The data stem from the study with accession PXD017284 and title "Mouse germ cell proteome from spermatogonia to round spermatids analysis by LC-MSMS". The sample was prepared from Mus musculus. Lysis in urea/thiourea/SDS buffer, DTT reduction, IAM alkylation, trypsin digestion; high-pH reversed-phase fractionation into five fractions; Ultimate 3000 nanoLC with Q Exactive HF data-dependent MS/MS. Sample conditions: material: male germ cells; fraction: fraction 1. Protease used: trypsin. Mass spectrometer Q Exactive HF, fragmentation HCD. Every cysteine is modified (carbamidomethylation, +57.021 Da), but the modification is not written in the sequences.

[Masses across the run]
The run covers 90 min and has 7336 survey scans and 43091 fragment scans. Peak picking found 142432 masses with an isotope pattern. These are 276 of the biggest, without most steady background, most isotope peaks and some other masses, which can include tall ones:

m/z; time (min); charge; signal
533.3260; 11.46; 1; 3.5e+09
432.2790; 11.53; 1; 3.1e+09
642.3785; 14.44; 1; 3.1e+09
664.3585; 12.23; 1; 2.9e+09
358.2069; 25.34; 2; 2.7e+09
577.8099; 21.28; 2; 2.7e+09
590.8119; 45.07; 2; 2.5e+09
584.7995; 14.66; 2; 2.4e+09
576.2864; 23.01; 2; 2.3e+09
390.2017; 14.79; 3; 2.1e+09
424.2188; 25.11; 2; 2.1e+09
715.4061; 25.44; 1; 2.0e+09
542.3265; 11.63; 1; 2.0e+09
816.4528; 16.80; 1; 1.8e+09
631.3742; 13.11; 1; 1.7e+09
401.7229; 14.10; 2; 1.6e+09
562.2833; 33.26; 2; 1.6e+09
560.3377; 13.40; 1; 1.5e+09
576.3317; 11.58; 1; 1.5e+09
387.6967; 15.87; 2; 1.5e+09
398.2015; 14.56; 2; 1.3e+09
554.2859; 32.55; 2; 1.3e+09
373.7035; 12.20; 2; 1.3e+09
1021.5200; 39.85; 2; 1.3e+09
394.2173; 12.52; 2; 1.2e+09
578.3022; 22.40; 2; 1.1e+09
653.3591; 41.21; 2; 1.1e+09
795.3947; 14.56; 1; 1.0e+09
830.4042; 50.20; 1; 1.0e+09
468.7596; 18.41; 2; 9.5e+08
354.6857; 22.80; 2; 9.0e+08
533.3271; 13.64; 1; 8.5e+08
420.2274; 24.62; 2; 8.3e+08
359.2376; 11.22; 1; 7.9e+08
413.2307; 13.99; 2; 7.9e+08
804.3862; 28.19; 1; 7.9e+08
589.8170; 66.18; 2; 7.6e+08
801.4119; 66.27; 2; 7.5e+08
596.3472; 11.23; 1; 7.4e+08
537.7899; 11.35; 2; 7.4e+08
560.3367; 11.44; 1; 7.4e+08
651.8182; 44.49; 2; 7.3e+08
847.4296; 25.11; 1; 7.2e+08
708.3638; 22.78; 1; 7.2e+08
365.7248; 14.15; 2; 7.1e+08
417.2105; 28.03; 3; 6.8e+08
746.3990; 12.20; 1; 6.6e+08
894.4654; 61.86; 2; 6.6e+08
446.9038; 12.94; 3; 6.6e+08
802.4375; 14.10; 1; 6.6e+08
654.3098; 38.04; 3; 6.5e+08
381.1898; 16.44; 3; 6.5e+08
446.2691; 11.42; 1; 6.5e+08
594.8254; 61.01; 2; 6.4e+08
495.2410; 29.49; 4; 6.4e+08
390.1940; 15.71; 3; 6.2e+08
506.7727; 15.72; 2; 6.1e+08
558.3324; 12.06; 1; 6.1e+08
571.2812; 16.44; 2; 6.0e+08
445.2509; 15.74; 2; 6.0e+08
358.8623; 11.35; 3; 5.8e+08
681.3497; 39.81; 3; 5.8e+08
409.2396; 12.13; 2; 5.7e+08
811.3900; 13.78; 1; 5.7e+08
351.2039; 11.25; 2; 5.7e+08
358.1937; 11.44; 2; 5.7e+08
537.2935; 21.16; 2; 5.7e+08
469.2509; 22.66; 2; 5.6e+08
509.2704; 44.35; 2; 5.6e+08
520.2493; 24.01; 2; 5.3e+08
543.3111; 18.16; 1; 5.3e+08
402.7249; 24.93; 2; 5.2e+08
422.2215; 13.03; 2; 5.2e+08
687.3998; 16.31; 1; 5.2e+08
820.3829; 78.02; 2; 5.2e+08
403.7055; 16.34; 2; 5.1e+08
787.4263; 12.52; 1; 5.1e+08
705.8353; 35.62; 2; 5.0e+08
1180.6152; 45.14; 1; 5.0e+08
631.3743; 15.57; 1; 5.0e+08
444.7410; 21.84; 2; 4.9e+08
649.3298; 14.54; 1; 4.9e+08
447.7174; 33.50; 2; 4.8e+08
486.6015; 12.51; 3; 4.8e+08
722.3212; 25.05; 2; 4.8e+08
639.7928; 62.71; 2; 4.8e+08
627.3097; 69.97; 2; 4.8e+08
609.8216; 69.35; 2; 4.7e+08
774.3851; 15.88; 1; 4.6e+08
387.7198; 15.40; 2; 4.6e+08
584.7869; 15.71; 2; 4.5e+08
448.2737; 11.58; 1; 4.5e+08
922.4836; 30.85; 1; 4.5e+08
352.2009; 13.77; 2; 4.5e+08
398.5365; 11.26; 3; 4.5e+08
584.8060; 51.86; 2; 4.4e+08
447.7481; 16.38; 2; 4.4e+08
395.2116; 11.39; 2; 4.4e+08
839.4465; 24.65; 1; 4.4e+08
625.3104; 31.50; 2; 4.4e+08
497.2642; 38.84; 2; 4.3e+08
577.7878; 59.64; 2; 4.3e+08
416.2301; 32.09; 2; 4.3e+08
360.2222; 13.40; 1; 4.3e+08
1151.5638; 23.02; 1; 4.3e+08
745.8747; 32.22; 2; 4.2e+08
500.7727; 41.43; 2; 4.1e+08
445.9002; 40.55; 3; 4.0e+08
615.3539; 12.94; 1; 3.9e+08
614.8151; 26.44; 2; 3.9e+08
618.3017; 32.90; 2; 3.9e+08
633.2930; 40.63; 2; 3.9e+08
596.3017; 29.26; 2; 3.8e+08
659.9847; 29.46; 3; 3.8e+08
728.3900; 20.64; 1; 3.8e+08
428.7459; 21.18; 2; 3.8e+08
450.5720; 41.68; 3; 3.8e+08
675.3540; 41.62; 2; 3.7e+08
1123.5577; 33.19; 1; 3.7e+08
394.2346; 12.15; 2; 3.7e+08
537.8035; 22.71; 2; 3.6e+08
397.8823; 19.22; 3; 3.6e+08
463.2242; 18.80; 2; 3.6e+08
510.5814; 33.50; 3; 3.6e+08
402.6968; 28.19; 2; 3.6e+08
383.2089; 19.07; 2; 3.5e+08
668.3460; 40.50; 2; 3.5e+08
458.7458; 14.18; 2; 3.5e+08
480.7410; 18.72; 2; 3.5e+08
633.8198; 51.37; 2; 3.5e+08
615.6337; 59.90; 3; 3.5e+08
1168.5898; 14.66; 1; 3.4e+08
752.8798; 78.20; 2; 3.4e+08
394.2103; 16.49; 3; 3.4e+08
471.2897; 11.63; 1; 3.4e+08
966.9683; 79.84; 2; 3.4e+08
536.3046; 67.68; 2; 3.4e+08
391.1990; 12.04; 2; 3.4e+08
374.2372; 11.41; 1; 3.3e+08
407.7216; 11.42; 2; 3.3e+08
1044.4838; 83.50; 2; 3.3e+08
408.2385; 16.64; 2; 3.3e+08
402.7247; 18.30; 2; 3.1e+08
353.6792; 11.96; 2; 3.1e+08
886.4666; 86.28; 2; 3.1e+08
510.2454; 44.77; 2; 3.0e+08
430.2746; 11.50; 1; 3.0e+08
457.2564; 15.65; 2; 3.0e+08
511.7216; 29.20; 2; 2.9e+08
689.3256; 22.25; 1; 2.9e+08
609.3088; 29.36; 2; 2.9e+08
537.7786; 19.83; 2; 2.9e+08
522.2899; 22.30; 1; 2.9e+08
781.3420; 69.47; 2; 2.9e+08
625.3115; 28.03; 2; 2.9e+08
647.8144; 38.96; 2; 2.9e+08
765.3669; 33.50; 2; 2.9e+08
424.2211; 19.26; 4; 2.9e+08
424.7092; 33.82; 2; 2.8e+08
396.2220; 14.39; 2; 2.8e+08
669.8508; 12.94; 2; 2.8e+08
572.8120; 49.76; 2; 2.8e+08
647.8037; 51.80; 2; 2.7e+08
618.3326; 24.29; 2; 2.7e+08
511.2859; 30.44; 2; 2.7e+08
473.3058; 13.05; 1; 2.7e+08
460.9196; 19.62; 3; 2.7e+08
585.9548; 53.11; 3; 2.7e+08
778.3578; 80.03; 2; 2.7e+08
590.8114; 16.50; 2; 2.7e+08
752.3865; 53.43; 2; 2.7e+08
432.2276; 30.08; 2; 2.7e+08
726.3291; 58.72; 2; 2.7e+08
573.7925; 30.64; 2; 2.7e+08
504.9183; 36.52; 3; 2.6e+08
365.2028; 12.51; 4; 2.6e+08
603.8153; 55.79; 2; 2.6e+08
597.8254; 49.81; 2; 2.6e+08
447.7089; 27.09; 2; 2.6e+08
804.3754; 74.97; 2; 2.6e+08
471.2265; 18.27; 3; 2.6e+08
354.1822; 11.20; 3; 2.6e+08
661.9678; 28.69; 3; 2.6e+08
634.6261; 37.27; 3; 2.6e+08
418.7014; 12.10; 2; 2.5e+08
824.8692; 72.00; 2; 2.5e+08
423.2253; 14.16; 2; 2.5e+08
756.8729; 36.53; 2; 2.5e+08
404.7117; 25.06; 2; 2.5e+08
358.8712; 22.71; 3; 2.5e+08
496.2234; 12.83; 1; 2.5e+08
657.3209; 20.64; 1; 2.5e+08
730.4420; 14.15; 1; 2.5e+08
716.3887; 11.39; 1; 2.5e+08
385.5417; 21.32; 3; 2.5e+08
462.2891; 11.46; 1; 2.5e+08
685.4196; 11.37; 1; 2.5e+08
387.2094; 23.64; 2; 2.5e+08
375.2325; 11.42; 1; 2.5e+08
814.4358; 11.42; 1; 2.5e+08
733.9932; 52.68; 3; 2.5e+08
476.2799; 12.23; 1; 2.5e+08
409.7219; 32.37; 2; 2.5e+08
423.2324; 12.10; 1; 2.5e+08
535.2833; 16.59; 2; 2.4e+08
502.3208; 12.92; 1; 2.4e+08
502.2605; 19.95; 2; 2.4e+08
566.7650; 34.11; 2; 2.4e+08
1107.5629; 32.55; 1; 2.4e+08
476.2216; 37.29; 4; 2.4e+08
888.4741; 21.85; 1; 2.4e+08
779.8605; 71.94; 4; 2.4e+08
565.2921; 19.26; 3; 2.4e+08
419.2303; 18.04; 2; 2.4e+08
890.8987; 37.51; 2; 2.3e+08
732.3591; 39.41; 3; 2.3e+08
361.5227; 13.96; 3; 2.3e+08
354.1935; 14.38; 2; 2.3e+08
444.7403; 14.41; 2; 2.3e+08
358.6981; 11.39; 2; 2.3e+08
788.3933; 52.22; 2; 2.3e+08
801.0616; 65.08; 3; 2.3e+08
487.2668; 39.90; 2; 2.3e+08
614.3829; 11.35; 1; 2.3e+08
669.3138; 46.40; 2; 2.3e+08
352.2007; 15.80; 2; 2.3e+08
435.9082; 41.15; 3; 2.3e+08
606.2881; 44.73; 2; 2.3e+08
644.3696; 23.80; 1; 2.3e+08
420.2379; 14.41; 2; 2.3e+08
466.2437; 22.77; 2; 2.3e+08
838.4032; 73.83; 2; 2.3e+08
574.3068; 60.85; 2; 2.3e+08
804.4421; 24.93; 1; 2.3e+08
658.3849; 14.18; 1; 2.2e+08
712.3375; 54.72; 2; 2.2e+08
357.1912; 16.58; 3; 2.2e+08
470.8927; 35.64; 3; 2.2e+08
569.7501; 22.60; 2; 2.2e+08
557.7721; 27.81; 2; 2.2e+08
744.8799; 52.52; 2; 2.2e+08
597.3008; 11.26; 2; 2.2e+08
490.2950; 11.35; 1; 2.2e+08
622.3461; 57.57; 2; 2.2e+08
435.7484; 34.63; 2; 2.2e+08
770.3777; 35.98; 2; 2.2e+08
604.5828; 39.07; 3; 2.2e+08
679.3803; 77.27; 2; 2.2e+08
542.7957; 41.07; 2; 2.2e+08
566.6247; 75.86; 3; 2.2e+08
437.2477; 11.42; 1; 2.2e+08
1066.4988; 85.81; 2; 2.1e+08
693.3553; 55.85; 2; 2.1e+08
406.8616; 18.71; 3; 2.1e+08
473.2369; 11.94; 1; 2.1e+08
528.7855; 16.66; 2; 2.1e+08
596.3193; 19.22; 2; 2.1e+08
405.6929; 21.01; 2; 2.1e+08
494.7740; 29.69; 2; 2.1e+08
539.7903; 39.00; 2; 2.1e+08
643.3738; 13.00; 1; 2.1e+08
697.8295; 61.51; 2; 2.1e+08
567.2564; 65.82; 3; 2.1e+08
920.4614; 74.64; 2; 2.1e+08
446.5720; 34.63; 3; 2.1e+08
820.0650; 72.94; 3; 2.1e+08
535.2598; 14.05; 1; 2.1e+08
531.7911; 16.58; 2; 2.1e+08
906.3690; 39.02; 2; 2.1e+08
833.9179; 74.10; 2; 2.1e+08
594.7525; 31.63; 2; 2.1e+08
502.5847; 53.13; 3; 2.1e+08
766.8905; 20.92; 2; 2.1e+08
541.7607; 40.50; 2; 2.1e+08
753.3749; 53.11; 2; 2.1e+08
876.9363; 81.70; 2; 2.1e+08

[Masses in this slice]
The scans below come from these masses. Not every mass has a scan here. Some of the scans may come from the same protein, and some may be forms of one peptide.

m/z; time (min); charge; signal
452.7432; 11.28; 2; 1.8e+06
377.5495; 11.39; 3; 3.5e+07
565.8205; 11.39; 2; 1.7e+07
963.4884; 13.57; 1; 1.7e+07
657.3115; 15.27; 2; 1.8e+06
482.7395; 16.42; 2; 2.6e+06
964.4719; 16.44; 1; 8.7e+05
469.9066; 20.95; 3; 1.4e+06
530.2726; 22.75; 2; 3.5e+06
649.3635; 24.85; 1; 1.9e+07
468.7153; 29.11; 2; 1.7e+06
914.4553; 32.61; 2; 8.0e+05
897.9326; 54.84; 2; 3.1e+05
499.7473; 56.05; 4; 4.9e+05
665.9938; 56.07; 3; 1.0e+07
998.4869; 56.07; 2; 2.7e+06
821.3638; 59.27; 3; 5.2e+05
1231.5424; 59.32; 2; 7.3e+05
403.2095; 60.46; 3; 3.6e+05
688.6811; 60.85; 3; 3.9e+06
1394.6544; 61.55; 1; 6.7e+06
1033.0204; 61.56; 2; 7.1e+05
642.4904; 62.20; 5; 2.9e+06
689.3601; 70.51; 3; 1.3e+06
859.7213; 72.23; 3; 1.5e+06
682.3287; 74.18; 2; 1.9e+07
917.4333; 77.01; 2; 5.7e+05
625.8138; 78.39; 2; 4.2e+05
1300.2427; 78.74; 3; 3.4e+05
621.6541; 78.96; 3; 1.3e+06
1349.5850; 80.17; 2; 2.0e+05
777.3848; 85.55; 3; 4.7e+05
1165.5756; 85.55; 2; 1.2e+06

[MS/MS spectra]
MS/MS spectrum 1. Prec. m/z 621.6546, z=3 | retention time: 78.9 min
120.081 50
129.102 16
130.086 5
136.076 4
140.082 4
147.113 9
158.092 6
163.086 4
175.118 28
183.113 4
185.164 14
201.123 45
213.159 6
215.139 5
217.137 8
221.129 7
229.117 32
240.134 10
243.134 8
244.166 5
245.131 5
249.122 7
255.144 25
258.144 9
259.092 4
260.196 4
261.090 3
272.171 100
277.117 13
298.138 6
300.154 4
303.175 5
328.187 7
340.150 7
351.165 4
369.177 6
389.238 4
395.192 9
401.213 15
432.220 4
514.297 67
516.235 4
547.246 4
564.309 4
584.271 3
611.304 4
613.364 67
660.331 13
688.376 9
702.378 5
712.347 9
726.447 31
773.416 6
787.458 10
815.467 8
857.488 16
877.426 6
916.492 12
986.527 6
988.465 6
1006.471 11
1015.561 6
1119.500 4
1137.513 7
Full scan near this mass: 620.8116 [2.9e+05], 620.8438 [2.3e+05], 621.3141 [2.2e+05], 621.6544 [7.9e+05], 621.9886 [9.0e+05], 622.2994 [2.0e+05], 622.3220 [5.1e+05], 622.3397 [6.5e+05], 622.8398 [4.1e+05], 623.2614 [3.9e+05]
Proposed peptides:
1) EKEELTFEMLVLEPR (0.99)
Protein: Unconventional myosin-IXa (Myo9a, Q8C170)
Peaks accounted for:
mz,ion
175.118,y1
272.171,y2
401.213,y3
514.297,y4
613.364,y5
726.447,y6
857.488,y7
986.527,y8
258.144,b2
877.426,b7
1006.471,b8
1137.513,b9
158.092,y1-NH3
255.144,y2-NH3
240.134,b2-H2O
369.177,b3-H2O
611.304,b5-H2O
712.347,b6-H2O
988.465,b8-H2O
1119.500,b9-H2O
185.164,internal LV-CO
213.159,internal LV
215.139,internal LT
217.137,internal ML-CO
221.129,internal TF-CO
243.134,internal EL
245.131,internal ML
249.122,internal TF
259.092,internal EE
261.090,internal EM
277.117,internal FE
120.081,Imm-F

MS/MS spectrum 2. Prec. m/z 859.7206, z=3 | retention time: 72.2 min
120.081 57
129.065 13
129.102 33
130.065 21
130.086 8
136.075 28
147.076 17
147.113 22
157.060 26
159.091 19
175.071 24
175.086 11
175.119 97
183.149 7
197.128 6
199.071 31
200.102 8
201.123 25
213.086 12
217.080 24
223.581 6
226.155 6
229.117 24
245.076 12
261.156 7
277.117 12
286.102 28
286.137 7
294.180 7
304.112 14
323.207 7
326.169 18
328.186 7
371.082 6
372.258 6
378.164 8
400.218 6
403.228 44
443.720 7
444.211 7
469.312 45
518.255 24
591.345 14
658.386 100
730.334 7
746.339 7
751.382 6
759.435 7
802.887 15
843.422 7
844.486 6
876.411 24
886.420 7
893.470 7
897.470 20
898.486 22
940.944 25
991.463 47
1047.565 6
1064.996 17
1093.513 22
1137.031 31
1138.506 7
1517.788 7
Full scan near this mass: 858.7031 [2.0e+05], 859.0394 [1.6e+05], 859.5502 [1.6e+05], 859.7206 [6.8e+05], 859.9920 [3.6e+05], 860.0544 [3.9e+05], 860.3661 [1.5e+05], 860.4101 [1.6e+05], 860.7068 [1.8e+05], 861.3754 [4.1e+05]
Proposed peptides:
1) SSESGFTEFIQYQADRPDDLDR as its M+1 isotope (0.99)
Protein: Protein DOP1A (Dop1a, Q8BL99)
Peaks accounted for:
mz,ion
175.119,y1
403.228,y3
518.255,y4
730.334,y6
443.720,y7^2+
746.339,y12^2+
802.887,y13^2+
876.411,y14^2+
940.944,y15^2+
991.463,y16^2+
1064.996,y17^2+
1093.513,y18^2+
1137.031,y19^2+
175.071,b2
304.112,b3
157.060,b2-H2O
286.102,b3-H2O
147.076,a2
199.071,internal SE-H2O
200.102,internal QA
201.123,internal DL-CO
213.086,internal PD
217.080,internal SE
229.117,internal DL
261.156,internal FI
277.117,internal EF
378.164,internal FTE
120.081,Imm-F
136.075,Imm-Y

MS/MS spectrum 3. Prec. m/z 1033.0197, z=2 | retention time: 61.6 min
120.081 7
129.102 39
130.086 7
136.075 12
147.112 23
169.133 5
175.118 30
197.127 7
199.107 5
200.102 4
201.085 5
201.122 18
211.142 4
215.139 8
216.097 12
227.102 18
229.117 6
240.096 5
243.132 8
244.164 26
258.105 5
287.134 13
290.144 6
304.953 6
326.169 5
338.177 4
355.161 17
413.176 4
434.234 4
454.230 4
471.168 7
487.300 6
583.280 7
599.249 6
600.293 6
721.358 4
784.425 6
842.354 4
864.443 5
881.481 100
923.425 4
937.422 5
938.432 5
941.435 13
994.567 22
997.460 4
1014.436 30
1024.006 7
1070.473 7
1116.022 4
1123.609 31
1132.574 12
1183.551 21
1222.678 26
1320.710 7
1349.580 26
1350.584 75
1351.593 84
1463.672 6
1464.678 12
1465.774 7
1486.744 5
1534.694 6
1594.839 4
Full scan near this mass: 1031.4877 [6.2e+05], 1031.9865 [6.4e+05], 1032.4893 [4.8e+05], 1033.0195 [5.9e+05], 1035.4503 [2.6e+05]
Proposed peptides:
1) WGPEEDKVELPPAELAQR as its M+1 isotope (0.99)
Protein: SURP and G-patch domain-containing protein 1 (Sugp1, Q8CH02)
Peaks accounted for:
mz,ion
175.118,y1
487.300,y4
784.425,y7
881.481,y8
994.567,y9
1123.609,y10
1222.678,y11
1465.774,y13
1594.839,y14
599.249,b5
842.354,b7
941.435,b8
1070.473,b9
1183.551,b10
864.443,y8-NH3
923.425,b8-H2O
583.280,b10-H2O^2+
1024.006,precursor-NH3^2+
471.168,internal PEED

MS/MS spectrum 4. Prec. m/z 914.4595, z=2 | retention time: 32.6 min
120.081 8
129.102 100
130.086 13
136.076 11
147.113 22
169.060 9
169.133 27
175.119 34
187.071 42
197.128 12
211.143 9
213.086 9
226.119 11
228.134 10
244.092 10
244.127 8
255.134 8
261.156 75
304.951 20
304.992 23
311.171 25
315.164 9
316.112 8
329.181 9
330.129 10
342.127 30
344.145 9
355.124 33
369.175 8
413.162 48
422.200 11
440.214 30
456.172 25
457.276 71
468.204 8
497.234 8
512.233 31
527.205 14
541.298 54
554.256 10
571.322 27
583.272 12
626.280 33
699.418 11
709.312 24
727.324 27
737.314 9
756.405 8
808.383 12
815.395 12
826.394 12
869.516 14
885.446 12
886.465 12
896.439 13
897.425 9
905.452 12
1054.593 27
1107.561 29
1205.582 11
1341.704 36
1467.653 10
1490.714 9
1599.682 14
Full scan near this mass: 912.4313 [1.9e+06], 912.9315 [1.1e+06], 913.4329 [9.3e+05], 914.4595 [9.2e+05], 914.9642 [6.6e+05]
Proposed peptides:
1) EGEGLGTEGQGIKNPVNK as its M+1 isotope (0.99)
Protein: SURP and G-patch domain-containing protein 1 (Sugp1, Q8CH02)
Peaks accounted for:
mz,ion
147.113,y1
261.156,y2
457.276,y4
571.322,y5
699.418,y6
869.516,y8
1054.593,y10
1341.704,y13
756.405,y15^2+
187.071,b2
316.112,b3
129.102,y1-H2O
130.086,y1-NH3
244.127,y2-NH3
169.060,b2-H2O
355.124,b4-H2O
468.204,b5-H2O
626.280,b7-H2O
905.452,precursor-NH3^2+
228.134,internal GLG
244.092,internal GEG
311.171,internal NPV
329.181,internal GLGT

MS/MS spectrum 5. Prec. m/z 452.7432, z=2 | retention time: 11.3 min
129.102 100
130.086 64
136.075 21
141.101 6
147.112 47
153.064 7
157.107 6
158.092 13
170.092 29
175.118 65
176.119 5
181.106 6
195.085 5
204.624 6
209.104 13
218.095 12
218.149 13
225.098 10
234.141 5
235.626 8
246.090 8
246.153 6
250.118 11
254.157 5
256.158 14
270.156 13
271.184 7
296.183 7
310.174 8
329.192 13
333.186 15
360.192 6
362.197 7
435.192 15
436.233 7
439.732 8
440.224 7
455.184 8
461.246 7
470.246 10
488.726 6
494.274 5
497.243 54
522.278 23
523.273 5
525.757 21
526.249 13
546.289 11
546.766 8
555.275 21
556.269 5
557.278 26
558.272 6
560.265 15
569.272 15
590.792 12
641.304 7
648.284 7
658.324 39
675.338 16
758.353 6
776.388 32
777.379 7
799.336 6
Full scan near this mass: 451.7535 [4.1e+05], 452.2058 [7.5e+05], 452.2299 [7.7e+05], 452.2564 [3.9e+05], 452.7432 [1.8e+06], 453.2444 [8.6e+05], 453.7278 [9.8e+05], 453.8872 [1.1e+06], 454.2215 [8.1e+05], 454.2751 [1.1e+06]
Proposed peptides:
1) KTENAVSR (0.95)
Protein: Isoleucine--tRNA ligase, cytoplasmic (Iars1, Q8BU30)
Peaks accounted for:
mz,ion
175.118,y1
546.289,y5
675.338,y6
776.388,y7
157.107,y1-H2O
158.092,y1-NH3
658.324,y6-NH3

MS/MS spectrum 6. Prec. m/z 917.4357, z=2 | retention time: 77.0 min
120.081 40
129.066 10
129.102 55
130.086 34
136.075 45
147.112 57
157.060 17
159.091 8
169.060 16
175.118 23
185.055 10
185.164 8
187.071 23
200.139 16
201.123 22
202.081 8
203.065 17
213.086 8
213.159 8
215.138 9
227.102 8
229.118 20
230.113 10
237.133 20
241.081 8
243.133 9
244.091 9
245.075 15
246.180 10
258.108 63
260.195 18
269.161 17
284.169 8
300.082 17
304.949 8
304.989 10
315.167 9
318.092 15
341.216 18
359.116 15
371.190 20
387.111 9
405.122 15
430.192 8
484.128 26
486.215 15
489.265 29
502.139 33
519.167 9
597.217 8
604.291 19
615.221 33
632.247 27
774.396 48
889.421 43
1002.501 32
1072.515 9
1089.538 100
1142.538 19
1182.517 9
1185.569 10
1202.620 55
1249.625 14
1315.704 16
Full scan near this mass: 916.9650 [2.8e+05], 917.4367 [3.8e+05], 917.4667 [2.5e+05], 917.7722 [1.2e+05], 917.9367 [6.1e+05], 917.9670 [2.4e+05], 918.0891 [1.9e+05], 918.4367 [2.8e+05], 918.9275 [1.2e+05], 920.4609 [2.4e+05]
Proposed peptides:
1) N(+0.98)SDSNLLSLDGLDNEVK (0.95)
Protein: Trafficking protein particle complex 8 (Trappc8, A0A286YCX6)
Peaks accounted for:
mz,ion
147.112,y1
246.180,y2
489.265,y4
604.291,y5
774.396,y7
889.421,y8
1002.501,y9
1089.538,y10
1202.620,y11
1315.704,y12
203.065,b2
318.092,b3
405.122,b4
519.167,b5
632.247,b6
129.102,y1-H2O
130.086,y1-NH3
1072.515,y10-NH3
185.055,b2-H2O
300.082,b3-H2O
387.111,b4-H2O
502.139,b5-NH3
615.221,b6-NH3
201.123,internal LS
202.081,internal SN
229.118,internal LD
244.091,internal NE
315.167,internal SNL
341.216,internal NLL
359.116,internal DNE
430.192,internal DSNL

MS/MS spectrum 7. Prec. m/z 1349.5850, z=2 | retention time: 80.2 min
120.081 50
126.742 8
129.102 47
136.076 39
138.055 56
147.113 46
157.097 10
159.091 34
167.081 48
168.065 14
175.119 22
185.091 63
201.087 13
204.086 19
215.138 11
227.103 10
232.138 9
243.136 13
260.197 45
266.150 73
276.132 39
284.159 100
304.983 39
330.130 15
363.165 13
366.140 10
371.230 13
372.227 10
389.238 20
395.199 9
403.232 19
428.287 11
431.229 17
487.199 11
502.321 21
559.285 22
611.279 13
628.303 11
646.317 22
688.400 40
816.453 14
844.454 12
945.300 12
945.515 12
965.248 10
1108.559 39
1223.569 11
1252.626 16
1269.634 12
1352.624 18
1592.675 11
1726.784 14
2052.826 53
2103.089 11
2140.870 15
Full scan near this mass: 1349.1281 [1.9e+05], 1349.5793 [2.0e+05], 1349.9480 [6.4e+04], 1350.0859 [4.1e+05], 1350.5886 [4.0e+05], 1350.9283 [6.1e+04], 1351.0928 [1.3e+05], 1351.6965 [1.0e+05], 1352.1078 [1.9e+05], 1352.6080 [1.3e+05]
Proposed peptides:
1) PSVFQSPDDDEEEDYEQWLEIK (0.99)
Protein: SURP and G-patch domain-containing protein 1 (Sugp1, Q8CH02)
Peaks accounted for:
mz,ion
147.113,y1
260.197,y2
389.238,y3
502.321,y4
688.400,y5
816.453,y6
945.515,y7
1108.559,y8
1352.624,y10
2052.826,y16
185.091,b2
284.159,b3
431.229,b4
559.285,b5
646.317,b6
129.102,y1-H2O
371.230,y3-H2O
167.081,b2-H2O
266.150,b3-H2O
628.303,b6-H2O
157.097,a2
403.232,a4
276.132,internal FQ
363.165,internal FQS
120.081,Imm-F
136.076,Imm-Y
159.091,Imm-W

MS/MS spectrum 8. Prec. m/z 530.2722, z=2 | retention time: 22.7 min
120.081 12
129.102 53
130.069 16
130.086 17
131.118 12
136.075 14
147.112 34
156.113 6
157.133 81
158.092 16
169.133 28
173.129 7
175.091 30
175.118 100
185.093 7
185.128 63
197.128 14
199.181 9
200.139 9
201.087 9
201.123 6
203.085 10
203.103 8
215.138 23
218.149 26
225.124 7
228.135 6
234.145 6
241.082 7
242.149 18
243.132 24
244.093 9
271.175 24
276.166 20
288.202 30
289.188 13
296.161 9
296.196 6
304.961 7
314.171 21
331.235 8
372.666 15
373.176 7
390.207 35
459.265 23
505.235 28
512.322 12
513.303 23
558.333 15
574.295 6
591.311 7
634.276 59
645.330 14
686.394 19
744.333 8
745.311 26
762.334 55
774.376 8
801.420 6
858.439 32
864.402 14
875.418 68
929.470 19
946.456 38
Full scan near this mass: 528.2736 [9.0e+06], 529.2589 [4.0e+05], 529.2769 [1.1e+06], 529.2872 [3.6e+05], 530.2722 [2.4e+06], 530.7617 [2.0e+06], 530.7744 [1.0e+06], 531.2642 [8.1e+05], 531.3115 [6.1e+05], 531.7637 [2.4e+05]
Proposed peptides:
1) IALQEDTNR (0.99)
Protein: Unconventional myosin-IXa (Myo9a, Q8C170)
Peaks accounted for:
mz,ion
175.118,y1
390.207,y3
505.235,y4
634.276,y5
762.334,y6
875.418,y7
946.456,y8
185.128,b2
158.092,y1-NH3
745.311,y6-NH3
372.666,y6-H2O^2+
157.133,a2
242.149,internal LQ
Probable co-eluting peptide: MAGDQVANVR (2+), giving b2 203.085, y4 459.265, y5 558.333, y6 686.394, y7 801.420, y8 858.439, y9 929.470

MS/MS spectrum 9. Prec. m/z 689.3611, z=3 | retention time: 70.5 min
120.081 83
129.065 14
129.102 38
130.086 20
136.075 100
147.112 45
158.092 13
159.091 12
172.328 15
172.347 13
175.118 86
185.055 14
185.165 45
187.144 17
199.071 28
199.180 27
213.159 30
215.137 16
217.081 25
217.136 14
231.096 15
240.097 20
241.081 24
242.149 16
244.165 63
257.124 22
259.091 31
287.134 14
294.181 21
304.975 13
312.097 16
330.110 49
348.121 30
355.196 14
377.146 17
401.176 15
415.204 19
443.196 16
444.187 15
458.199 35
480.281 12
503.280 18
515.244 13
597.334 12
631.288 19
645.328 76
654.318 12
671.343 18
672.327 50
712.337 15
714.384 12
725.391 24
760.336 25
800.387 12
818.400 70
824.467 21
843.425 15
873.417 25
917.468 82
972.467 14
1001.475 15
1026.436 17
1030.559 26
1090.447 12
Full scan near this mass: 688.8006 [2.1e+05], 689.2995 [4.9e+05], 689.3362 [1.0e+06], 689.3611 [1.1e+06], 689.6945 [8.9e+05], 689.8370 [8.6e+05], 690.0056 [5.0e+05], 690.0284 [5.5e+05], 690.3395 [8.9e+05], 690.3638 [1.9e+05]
Proposed peptides:
1) LVAGQQQVLQQLEEEEPK (0.99)
Protein: 1-phosphatidylinositol 4,5-bisphosphate phosphodiesterase beta-3 (Plcb3, P51432)
Peaks accounted for:
mz,ion
147.112,y1
244.165,y2
631.288,y5
760.336,y6
873.417,y7
1001.475,y8
671.343,y11^2+
213.159,b2
597.334,b6
725.391,b7
824.467,b8
129.102,y1-H2O
130.086,y1-NH3
355.196,y3-H2O
185.165,a2
257.124,internal AGQ
Probable co-eluting peptide: ESMLVEWEQVK (2+), giving b2 217.081, b3 348.121, y4 503.280, y6 818.400, y7 917.468, y8 1030.559

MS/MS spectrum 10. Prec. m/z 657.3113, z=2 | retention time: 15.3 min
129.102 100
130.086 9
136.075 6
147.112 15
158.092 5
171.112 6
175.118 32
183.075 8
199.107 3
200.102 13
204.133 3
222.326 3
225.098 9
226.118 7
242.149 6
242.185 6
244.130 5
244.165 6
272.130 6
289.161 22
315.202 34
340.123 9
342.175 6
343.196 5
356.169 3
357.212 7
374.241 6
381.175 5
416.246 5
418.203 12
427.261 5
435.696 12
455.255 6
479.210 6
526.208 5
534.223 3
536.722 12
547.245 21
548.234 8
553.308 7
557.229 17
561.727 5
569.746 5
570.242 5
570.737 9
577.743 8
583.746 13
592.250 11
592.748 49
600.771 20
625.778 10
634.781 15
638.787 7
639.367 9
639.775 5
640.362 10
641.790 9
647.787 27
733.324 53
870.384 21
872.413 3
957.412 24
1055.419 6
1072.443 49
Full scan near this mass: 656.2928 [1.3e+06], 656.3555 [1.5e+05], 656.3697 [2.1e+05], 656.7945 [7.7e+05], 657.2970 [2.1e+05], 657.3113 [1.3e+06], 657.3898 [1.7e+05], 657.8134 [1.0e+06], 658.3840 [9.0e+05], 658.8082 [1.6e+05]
Proposed peptides:
1) LKDSHWEENR (0.99)
Protein: SR-related CTD-associated factor 11 (Scaf11, E9PZM7)
Peaks accounted for:
mz,ion
175.118,y1
289.161,y2
418.203,y3
547.245,y4
733.324,y5
870.384,y6
435.696,y6^2+
957.412,y7
479.210,y7^2+
1072.443,y8
536.722,y8^2+
600.771,y9^2+
242.185,b2
357.212,b3
158.092,y1-NH3
1055.419,y8-NH3
340.123,internal DSH

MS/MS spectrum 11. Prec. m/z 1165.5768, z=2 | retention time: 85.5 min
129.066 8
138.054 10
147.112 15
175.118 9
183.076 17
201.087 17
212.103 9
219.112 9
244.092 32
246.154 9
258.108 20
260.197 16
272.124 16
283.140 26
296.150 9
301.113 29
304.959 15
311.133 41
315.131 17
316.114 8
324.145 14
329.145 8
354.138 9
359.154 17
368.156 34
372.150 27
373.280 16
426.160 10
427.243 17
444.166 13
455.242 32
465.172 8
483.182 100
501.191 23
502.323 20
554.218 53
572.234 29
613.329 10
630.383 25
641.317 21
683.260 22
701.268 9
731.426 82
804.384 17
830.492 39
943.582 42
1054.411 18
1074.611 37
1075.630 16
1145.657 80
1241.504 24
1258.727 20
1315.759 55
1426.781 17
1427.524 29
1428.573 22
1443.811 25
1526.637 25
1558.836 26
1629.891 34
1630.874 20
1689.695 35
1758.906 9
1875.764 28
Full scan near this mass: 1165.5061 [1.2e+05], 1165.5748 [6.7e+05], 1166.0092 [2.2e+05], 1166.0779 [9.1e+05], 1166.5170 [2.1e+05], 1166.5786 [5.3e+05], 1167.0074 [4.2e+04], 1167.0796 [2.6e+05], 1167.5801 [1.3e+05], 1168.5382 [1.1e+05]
Proposed peptides:
1) EAGAGDAEADQGIAMLVTQELLK (0.99)
Protein: R3H and coiled-coil domain-containing protein 1 (R3hcc1, Q8BSI6)
Peaks accounted for:
mz,ion
147.112,y1
260.197,y2
373.280,y3
502.323,y4
630.383,y5
731.426,y6
830.492,y7
943.582,y8
1074.611,y9
1145.657,y10
1258.727,y11
1315.759,y12
1443.811,y13
1558.836,y14
1629.891,y15
1758.906,y16
201.087,b2
258.108,b3
329.145,b4
501.191,b6
572.234,b7
701.268,b8
1426.781,y13-NH3
183.076,b2-H2O
311.133,b4-H2O
368.156,b5-H2O
483.182,b6-H2O
554.218,b7-H2O
683.260,b8-H2O
1054.411,b12-H2O
129.066,internal AG
244.092,internal DQ
272.124,internal AEA
301.113,internal DQG
315.131,internal ADQ
316.114,internal DAE
359.154,internal TQE
372.150,internal ADQG
Probable co-eluting peptide: AFVHWYVGEGMEEGEFSEAR (2+), giving y1 175.118, b2 219.112, y2 246.154, b4 455.242, b5 641.317, b6 804.384, y11 1241.504, y14 1526.637, y15 1689.695

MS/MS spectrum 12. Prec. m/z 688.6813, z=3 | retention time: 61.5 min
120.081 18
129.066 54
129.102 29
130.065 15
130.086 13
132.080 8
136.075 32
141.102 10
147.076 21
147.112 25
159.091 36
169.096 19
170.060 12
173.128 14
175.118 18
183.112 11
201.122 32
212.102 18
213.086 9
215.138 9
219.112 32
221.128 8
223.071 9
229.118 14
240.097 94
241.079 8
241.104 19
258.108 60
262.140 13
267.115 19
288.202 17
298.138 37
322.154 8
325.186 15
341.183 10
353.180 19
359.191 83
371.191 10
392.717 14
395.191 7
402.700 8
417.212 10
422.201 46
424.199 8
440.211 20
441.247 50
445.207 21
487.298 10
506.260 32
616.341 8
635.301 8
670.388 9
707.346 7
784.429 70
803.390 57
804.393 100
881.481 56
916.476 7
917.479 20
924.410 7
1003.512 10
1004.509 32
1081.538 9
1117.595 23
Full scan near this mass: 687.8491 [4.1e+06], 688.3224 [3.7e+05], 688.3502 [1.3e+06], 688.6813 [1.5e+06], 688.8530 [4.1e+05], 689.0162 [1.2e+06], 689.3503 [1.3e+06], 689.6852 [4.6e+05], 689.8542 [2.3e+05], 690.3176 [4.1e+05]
Proposed peptides:
1) WGPEEDKVELPPAELAQR (0.90)
Protein: SURP and G-patch domain-containing protein 1 (Sugp1, Q8CH02)
Peaks accounted for:
mz,ion
175.118,y1
487.298,y4
616.341,y5
784.429,y7
392.717,y7^2+
881.481,y8
441.247,y8^2+
924.410,b8-NH3
159.091,Imm-W

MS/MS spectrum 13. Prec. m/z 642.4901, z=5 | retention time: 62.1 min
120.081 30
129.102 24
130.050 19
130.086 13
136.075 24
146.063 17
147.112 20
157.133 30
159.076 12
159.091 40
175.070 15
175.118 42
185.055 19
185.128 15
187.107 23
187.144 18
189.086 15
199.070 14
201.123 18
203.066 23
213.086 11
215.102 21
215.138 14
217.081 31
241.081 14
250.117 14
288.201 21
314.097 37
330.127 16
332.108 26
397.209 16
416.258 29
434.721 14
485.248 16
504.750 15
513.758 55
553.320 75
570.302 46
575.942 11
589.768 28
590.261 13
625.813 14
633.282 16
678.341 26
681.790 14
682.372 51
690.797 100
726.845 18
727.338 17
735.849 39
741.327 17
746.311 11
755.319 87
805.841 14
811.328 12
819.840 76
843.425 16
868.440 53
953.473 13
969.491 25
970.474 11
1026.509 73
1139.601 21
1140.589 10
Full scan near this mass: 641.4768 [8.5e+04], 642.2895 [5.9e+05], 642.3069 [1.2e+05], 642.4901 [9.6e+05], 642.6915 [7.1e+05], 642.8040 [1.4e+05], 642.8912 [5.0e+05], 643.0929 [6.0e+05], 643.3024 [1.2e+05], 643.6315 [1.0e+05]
Proposed peptides:
1) ALQQHQHGYDSDEEVDSELGTWEHQLR as its M+1 isotope (0.99)
Protein: SURP and G-patch domain-containing protein 1 (Sugp1, Q8CH02)
Peaks accounted for:
mz,ion
175.118,y1
288.201,y2
416.258,y3
553.320,y4
868.440,y6
434.721,y6^2+
969.491,y7
485.248,y7^2+
1026.509,y8
513.758,y8^2+
1139.601,y9
570.302,y9^2+
678.341,y11^2+
735.849,y12^2+
185.128,b2
843.425,b7
589.768,b10^2+
633.282,b11^2+
690.797,b12^2+
755.319,b13^2+
819.840,b14^2+
504.750,y8-H2O^2+
625.813,y10-H2O^2+
726.845,y12-H2O^2+
727.338,y12-NH3^2+
681.790,b12-H2O^2+
746.311,b13-H2O^2+
811.328,b14-NH3^2+
157.133,a2
159.076,internal GT
175.070,internal DS-CO
185.055,internal DS-H2O
187.107,internal VD-CO
189.086,internal SE-CO
199.070,internal SE-H2O
203.066,internal DS
215.102,internal VD
217.081,internal SE
314.097,internal SDE-H2O
332.108,internal SDE
136.075,Imm-Y
159.091,Imm-W

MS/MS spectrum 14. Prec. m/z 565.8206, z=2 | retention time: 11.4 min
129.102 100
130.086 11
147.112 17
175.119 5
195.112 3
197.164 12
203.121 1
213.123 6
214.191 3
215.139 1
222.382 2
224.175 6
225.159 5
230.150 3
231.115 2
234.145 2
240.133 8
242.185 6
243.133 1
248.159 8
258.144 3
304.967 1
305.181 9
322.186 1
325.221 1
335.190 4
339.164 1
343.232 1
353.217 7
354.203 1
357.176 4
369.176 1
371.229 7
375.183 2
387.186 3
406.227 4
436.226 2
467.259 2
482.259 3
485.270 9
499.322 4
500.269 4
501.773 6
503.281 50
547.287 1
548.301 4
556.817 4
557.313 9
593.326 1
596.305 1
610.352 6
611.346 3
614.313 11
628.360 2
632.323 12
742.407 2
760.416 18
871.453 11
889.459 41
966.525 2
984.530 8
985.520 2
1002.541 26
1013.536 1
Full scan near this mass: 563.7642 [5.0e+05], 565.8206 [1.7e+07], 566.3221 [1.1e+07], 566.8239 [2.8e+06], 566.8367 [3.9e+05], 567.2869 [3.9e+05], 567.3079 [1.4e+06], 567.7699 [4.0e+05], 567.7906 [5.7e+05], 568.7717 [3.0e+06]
Proposed peptides:
1) KLEKEPTGTK (0.99)
Protein: PC4 and SFRS1-interacting protein (Psip1, Q99JF8)
Peaks accounted for:
mz,ion
147.112,y1
248.159,y2
305.181,y3
406.227,y4
503.281,y5
632.323,y6
760.416,y7
889.459,y8
1002.541,y9
501.773,y9^2+
242.185,b2
371.229,b3
499.322,b4
628.360,b5
984.530,b9
129.102,y1-H2O
130.086,y1-NH3
230.150,y2-H2O
485.270,y5-H2O
614.313,y6-H2O
742.407,y7-H2O
871.453,y8-H2O
436.226,y8-H2O^2+
985.520,y9-NH3
224.175,b2-H2O
225.159,b2-NH3
353.217,b3-H2O
354.203,b3-NH3
610.352,b5-H2O
966.525,b9-H2O
214.191,a2
343.232,a3
556.817,precursor-H2O^2+
557.313,precursor-NH3^2+
215.139,internal LE-CO
240.133,internal EK-H2O
243.133,internal LE
258.144,internal EK
357.176,internal PTGT
369.176,internal EKE-H2O
387.186,internal EKE
500.269,internal LEKE

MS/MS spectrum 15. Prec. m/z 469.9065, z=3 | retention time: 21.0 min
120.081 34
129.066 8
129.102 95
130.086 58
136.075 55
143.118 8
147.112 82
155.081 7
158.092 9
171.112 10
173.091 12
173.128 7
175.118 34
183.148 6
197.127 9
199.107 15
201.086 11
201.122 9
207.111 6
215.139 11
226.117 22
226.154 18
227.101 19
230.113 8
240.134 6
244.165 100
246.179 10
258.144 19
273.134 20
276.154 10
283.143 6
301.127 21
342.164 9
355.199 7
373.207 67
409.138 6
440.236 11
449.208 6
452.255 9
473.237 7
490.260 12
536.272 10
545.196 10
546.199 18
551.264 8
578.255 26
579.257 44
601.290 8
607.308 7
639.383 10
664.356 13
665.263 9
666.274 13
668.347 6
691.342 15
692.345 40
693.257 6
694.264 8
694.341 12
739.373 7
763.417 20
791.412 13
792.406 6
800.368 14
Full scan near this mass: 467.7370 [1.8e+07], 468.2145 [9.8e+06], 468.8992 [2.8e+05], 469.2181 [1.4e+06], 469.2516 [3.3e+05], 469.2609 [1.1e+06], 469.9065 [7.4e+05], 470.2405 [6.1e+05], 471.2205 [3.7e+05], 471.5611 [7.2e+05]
Proposed peptides:
1) KTQDQLSAYPEK (0.99)
Protein: Trafficking protein particle complex 8 (Trappc8, A0A286YCX6)
Peaks accounted for:
mz,ion
147.112,y1
276.154,y2
373.207,y3
536.272,y4
607.308,y5
694.341,y6
473.237,b4
601.290,b5
129.102,y1-H2O
130.086,y1-NH3
258.144,y2-H2O
355.199,y3-H2O
136.075,Imm-Y

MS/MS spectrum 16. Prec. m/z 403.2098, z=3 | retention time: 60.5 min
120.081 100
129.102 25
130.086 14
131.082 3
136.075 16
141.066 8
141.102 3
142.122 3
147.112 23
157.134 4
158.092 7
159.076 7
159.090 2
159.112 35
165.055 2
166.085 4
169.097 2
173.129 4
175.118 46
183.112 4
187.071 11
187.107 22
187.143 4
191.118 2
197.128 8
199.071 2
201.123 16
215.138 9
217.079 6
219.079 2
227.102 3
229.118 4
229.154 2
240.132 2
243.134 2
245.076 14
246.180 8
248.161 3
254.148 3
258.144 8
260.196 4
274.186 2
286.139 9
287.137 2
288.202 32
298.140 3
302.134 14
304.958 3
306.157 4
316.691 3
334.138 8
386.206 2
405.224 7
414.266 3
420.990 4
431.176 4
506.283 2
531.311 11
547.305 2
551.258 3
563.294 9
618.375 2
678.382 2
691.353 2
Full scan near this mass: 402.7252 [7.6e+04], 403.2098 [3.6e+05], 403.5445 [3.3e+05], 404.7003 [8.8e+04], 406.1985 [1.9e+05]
Proposed peptides:
1) SVDEVFGEVVK (0.99)
Protein: UMP-CMP kinase (Cmpk1, Q9DBP5)
Peaks accounted for:
mz,ion
147.112,y1
246.180,y2
173.129,y3^2+
531.311,y5
678.382,y6
187.107,b2
302.134,b3
431.176,b4
129.102,y1-H2O
130.086,y1-NH3
229.154,y2-NH3
169.097,b2-H2O
159.112,a2
159.076,internal GE-CO
187.071,internal GE
201.123,internal EV-CO
217.079,internal DE-CO
229.118,internal EV
245.076,internal DE
286.139,internal GEV
334.138,internal FGE
120.081,Imm-F

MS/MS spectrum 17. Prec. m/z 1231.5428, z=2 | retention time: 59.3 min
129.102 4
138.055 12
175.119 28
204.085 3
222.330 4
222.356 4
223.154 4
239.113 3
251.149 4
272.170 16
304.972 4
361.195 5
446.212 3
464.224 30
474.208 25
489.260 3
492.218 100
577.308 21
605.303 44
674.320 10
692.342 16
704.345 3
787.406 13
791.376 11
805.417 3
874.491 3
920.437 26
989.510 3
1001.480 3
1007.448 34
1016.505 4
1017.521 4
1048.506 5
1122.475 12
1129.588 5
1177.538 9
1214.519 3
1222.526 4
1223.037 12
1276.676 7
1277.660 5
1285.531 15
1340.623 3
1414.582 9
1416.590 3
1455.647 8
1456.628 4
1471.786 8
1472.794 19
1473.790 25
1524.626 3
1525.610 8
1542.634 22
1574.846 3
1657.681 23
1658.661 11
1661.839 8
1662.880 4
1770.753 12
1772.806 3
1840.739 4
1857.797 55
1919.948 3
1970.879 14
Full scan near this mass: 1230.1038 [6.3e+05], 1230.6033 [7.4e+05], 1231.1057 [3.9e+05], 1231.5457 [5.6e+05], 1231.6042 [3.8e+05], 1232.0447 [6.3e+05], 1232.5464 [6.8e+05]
Proposed peptides:
1) (-17.03)-QAATHISLDQEYDSESSQQWR (0.99)
Protein: Trafficking protein particle complex 8 (Trappc8, A0A286YCX6)
Peaks accounted for:
mz,ion
175.119,y1
361.195,y2
489.260,y3
704.345,y5
791.376,y6
1007.448,y8
1122.475,y9
1285.531,y10
1414.582,y11
1542.634,y12
1657.681,y13
1770.753,y14
1857.797,y15
1970.879,y16
492.218,b5
605.303,b6
692.342,b7
805.417,b8
920.437,b9
1048.506,b10
1177.538,b11
1340.623,b12
1455.647,b13
1524.626,y12-H2O
1525.610,y12-NH3
1840.739,y15-NH3
474.208,b5-H2O
674.320,b7-H2O
787.406,b8-H2O
464.224,a5
577.308,a6
1222.526,precursor-H2O^2+
1223.037,precursor-NH3^2+
223.154,internal HI-CO
239.113,internal TH
251.149,internal HI

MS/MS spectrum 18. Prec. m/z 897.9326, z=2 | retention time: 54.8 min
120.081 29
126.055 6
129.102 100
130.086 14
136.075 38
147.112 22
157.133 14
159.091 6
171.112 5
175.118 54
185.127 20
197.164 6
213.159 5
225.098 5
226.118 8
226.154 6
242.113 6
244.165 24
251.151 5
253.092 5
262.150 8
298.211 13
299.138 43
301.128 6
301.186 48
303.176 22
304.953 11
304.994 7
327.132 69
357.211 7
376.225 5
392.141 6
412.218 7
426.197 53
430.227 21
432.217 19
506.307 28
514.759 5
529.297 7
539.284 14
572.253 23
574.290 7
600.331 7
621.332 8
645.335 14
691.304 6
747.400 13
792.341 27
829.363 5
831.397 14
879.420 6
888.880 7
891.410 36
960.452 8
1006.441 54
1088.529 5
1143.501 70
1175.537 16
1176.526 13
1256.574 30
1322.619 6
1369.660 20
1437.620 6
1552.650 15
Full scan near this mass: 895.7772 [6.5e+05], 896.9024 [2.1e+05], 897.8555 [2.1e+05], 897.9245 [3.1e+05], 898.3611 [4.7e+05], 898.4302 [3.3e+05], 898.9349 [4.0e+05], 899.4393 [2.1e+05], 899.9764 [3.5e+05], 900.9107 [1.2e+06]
Proposed peptides:
1) YYVLLHDVTSGDEQR (0.99)
Protein: Trafficking protein particle complex 8 (Trappc8, A0A286YCX6)
Peaks accounted for:
mz,ion
175.118,y1
303.176,y2
432.217,y3
691.304,y6
792.341,y7
891.410,y8
1006.441,y9
1143.501,y10
572.253,y10^2+
1256.574,y11
1369.660,y12
327.132,b2
426.197,b3
539.284,b4
299.138,a2
213.159,internal VL
225.098,internal HD-CO
251.151,internal LH
253.092,internal HD
136.075,Imm-Y

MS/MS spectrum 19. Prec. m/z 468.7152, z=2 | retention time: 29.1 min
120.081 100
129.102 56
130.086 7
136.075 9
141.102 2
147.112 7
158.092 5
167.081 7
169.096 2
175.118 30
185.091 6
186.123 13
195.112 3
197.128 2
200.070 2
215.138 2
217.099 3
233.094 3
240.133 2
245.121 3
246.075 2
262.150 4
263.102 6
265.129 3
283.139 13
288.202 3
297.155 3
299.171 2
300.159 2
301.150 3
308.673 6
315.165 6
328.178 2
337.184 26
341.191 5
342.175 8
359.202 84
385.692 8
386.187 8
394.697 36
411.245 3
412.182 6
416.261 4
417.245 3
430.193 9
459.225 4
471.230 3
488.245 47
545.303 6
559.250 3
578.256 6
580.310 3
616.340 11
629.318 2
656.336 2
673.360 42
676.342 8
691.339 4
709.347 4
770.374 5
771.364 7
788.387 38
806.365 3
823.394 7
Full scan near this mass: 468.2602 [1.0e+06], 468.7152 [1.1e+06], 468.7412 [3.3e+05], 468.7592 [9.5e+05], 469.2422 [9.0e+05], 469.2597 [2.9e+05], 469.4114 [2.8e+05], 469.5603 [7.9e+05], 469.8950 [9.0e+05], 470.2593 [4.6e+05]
Proposed peptides:
1) EMMEQIR (0.90)
Protein: Unconventional myosin-IXa (Myo9a, Q8C170)
Peaks accounted for:
mz,ion
175.118,y1
288.202,y2
416.261,y3
545.303,y4
676.342,y5
158.092,y1-NH3
233.094,a2
Probable co-eluting peptide: INEYLER (2+), giving y3 417.245, y4 580.310, y5 709.347, y6 823.394

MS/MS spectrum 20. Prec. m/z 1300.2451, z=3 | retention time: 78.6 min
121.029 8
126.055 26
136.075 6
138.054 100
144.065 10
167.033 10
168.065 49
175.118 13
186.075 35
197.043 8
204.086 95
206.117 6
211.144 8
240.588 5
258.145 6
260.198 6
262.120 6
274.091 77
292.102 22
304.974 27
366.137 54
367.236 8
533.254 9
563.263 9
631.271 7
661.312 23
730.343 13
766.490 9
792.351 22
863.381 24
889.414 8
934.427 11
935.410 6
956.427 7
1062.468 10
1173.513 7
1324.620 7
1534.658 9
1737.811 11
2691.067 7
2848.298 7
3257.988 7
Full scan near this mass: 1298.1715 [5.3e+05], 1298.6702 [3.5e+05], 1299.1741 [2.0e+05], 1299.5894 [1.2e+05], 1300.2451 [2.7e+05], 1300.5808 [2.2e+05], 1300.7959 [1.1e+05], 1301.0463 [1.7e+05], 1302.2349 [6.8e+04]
Proposed peptides:
1) LPSMSDVPEETLSSETAMETDLTDQQQAAMQQEEK as its M+1 isotope (0.90)
Protein: Unconventional myosin-IXa (Myo9a, Q8C170)
Peaks accounted for:
mz,ion
533.254,y4
661.312,y5
792.351,y6
863.381,y7
934.427,y8
1062.468,y9
1534.658,y13
211.144,b2
631.271,b6
730.343,b7
956.427,b9
258.145,y2-H2O
1173.513,y10-NH3

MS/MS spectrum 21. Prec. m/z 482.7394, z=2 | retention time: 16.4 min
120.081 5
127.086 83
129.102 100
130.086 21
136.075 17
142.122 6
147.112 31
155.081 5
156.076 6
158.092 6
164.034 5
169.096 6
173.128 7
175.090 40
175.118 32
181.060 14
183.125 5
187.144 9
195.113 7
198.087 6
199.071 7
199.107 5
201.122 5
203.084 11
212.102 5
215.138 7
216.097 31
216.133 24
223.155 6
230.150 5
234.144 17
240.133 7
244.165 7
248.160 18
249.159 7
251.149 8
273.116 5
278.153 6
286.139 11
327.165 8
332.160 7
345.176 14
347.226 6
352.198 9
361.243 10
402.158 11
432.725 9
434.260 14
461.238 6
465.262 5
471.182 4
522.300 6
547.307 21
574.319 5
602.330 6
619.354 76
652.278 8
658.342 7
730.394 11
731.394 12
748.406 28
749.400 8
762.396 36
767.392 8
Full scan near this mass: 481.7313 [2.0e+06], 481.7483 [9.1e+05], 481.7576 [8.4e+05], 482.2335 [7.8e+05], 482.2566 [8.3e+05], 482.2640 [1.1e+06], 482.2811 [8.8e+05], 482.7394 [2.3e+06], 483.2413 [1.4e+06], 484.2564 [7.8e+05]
Proposed peptides:
1) AMSQGEITK (0.99)
Protein: Unconventional myosin-IXa (Myo9a, Q8C170)
Peaks accounted for:
mz,ion
147.112,y1
248.160,y2
361.243,y3
547.307,y5
762.396,y7
203.084,b2
129.102,y1-H2O
130.086,y1-NH3
230.150,y2-H2O
658.342,y6-NH3
175.090,a2
273.116,internal SQG
402.158,internal SQGE

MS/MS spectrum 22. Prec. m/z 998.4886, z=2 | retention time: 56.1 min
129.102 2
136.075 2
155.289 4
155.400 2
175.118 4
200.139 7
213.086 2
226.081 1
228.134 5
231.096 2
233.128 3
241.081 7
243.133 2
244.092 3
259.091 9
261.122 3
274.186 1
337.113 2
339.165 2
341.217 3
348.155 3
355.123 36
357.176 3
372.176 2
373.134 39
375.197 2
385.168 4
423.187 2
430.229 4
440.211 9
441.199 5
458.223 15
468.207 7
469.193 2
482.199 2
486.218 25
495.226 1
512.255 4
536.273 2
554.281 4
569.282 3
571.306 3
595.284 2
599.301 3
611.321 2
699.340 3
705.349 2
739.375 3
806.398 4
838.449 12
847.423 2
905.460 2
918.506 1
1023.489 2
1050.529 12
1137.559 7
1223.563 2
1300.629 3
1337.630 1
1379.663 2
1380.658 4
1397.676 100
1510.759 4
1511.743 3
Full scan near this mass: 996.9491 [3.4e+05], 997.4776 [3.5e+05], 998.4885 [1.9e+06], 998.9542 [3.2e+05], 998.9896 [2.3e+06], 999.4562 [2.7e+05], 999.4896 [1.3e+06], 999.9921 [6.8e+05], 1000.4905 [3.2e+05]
Proposed peptides:
1) EENLIPYSPDVQVHAER (0.99)
Protein: ER membrane protein complex subunit 1 (Emc1, Q8C7X2)
Peaks accounted for:
mz,ion
175.118,y1
375.197,y3
512.255,y4
611.321,y5
739.375,y6
838.449,y7
1050.529,y9
1137.559,y10
569.282,y10^2+
1300.629,y11
1397.676,y12
699.340,y12^2+
1510.759,y13
259.091,b2
373.134,b3
486.218,b4
599.301,b5
495.226,y4-NH3
1379.663,y12-H2O
1380.658,y12-NH3
241.081,b2-H2O
355.123,b3-H2O
468.207,b4-H2O
469.193,b4-NH3
231.096,a2
458.223,a4
571.306,a5
200.139,internal NL-CO
213.086,internal PD
226.081,internal EN-H2O
228.134,internal NL
233.128,internal PY-CO
244.092,internal EN
261.122,internal PY
339.165,internal ENL-H2O
341.217,internal NLI
348.155,internal PYS
357.176,internal ENL
440.211,internal PDVQ
136.075,Imm-Y

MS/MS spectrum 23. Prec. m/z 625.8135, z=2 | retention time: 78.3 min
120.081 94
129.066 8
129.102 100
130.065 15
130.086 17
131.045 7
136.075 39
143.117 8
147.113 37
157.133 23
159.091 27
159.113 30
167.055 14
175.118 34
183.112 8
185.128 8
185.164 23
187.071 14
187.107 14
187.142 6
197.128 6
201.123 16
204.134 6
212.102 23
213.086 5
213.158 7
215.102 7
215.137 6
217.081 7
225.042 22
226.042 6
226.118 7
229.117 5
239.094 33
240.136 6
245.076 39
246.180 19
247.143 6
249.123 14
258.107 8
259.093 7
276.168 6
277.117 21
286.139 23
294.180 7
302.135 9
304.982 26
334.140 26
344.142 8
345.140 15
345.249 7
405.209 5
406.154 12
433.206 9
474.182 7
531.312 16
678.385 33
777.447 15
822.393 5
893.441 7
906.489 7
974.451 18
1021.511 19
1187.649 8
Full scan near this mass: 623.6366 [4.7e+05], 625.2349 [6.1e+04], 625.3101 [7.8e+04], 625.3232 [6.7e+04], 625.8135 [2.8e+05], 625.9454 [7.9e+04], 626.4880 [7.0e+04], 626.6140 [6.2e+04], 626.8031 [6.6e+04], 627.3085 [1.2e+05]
Against scan 16, the neutral mass is about 43.00 Da heavier. Recurring here: scan 16's y1, y2, y5 and y6. Shifted by that mass: that scan's b3 to 345.140, b4 to 474.182.
Proposed peptides:
1) (+43.01)-SVDEVFGEVVK (0.90)
Protein: UMP-CMP kinase (Cmpk1, Q9DBP5)
Peaks accounted for:
mz,ion
147.113,y1
246.180,y2
345.249,y3
531.312,y5
678.385,y6
777.447,y7
906.489,y8
1021.511,y9
131.045,b1
345.140,b3
474.182,b4
129.102,y1-H2O
130.086,y1-NH3
212.102,b2-H2O
286.139,internal GEV
334.140,internal FGE
344.142,internal VDE
433.206,internal EVFG
120.081,Imm-F

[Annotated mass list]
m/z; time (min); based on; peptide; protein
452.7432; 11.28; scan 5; KTENAVSR; Iars1
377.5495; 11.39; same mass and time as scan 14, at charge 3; KLEKEPTGTK; Psip1
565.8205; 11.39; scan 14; KLEKEPTGTK; Psip1
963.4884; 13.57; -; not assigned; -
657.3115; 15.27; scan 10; LKDSHWEENR; Scaf11
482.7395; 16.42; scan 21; AMSQGEITK; Myo9a
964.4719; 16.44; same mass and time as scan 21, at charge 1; AMSQGEITK; Myo9a
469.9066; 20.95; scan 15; KTQDQLSAYPEK; Trappc8
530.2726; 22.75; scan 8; IALQEDTNR; Myo9a
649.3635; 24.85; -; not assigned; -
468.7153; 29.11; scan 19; EMMEQIR; Myo9a
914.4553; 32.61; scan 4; EGEGLGTEGQGIKNPVNK as its M+1 isotope; Sugp1
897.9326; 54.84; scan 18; YYVLLHDVTSGDEQR; Trappc8
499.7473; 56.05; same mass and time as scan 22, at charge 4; EENLIPYSPDVQVHAER; Emc1
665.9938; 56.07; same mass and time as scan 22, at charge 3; EENLIPYSPDVQVHAER; Emc1
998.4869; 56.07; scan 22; EENLIPYSPDVQVHAER; Emc1
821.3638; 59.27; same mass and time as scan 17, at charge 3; (-17.03)-QAATHISLDQEYDSESSQQWR; Trappc8
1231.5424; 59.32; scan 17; (-17.03)-QAATHISLDQEYDSESSQQWR; Trappc8
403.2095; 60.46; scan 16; SVDEVFGEVVK; Cmpk1
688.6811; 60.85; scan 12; WGPEEDKVELPPAELAQR; Sugp1
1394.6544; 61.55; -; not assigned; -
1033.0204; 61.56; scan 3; WGPEEDKVELPPAELAQR as its M+1 isotope; Sugp1
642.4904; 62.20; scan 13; ALQQHQHGYDSDEEVDSELGTWEHQLR as its M+1 isotope; Sugp1
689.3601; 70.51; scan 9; LVAGQQQVLQQLEEEEPK; Plcb3
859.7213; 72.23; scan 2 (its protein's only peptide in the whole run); SSESGFTEFIQYQADRPDDLDR as its M+1 isotope; Dop1a (rests on one peptide)
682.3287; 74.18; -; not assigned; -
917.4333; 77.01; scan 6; N(+0.98)SDSNLLSLDGLDNEVK; Trappc8
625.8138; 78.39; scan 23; (+43.01)-SVDEVFGEVVK; Cmpk1
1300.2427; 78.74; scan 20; LPSMSDVPEETLSSETAMETDLTDQQQAAMQQEEK as its M+1 isotope; Myo9a
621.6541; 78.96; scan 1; EKEELTFEMLVLEPR; Myo9a
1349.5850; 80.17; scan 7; PSVFQSPDDDEEEDYEQWLEIK; Sugp1
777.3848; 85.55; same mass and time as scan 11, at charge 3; EAGAGDAEADQGIAMLVTQELLK; R3hcc1
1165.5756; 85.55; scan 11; EAGAGDAEADQGIAMLVTQELLK; R3hcc1

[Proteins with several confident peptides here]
- Scans 1, 8, 19, 20 and 21: 5 peptides of Unconventional myosin-IXa (Myo9a, Q8C170). These scans cover residues 1518-1524, 1734-1742, 2197-2205, 2302-2336 and 2348-2362 of its 2542 residues.
- Scans 3, 4, 7, 12 and 13: 4 peptides of SURP and G-patch domain-containing protein 1 (Sugp1, Q8CH02). These scans cover residues 154-175, 385-402, 473-499 and 575-592 of its 643 residues.
- Scans 6, 15, 17 and 18: 4 peptides of Trafficking protein particle complex 8 (Trappc8, A0A286YCX6). These scans cover residues 192-206, 272-288, 691-711 and 1209-1220 of its 1437 residues.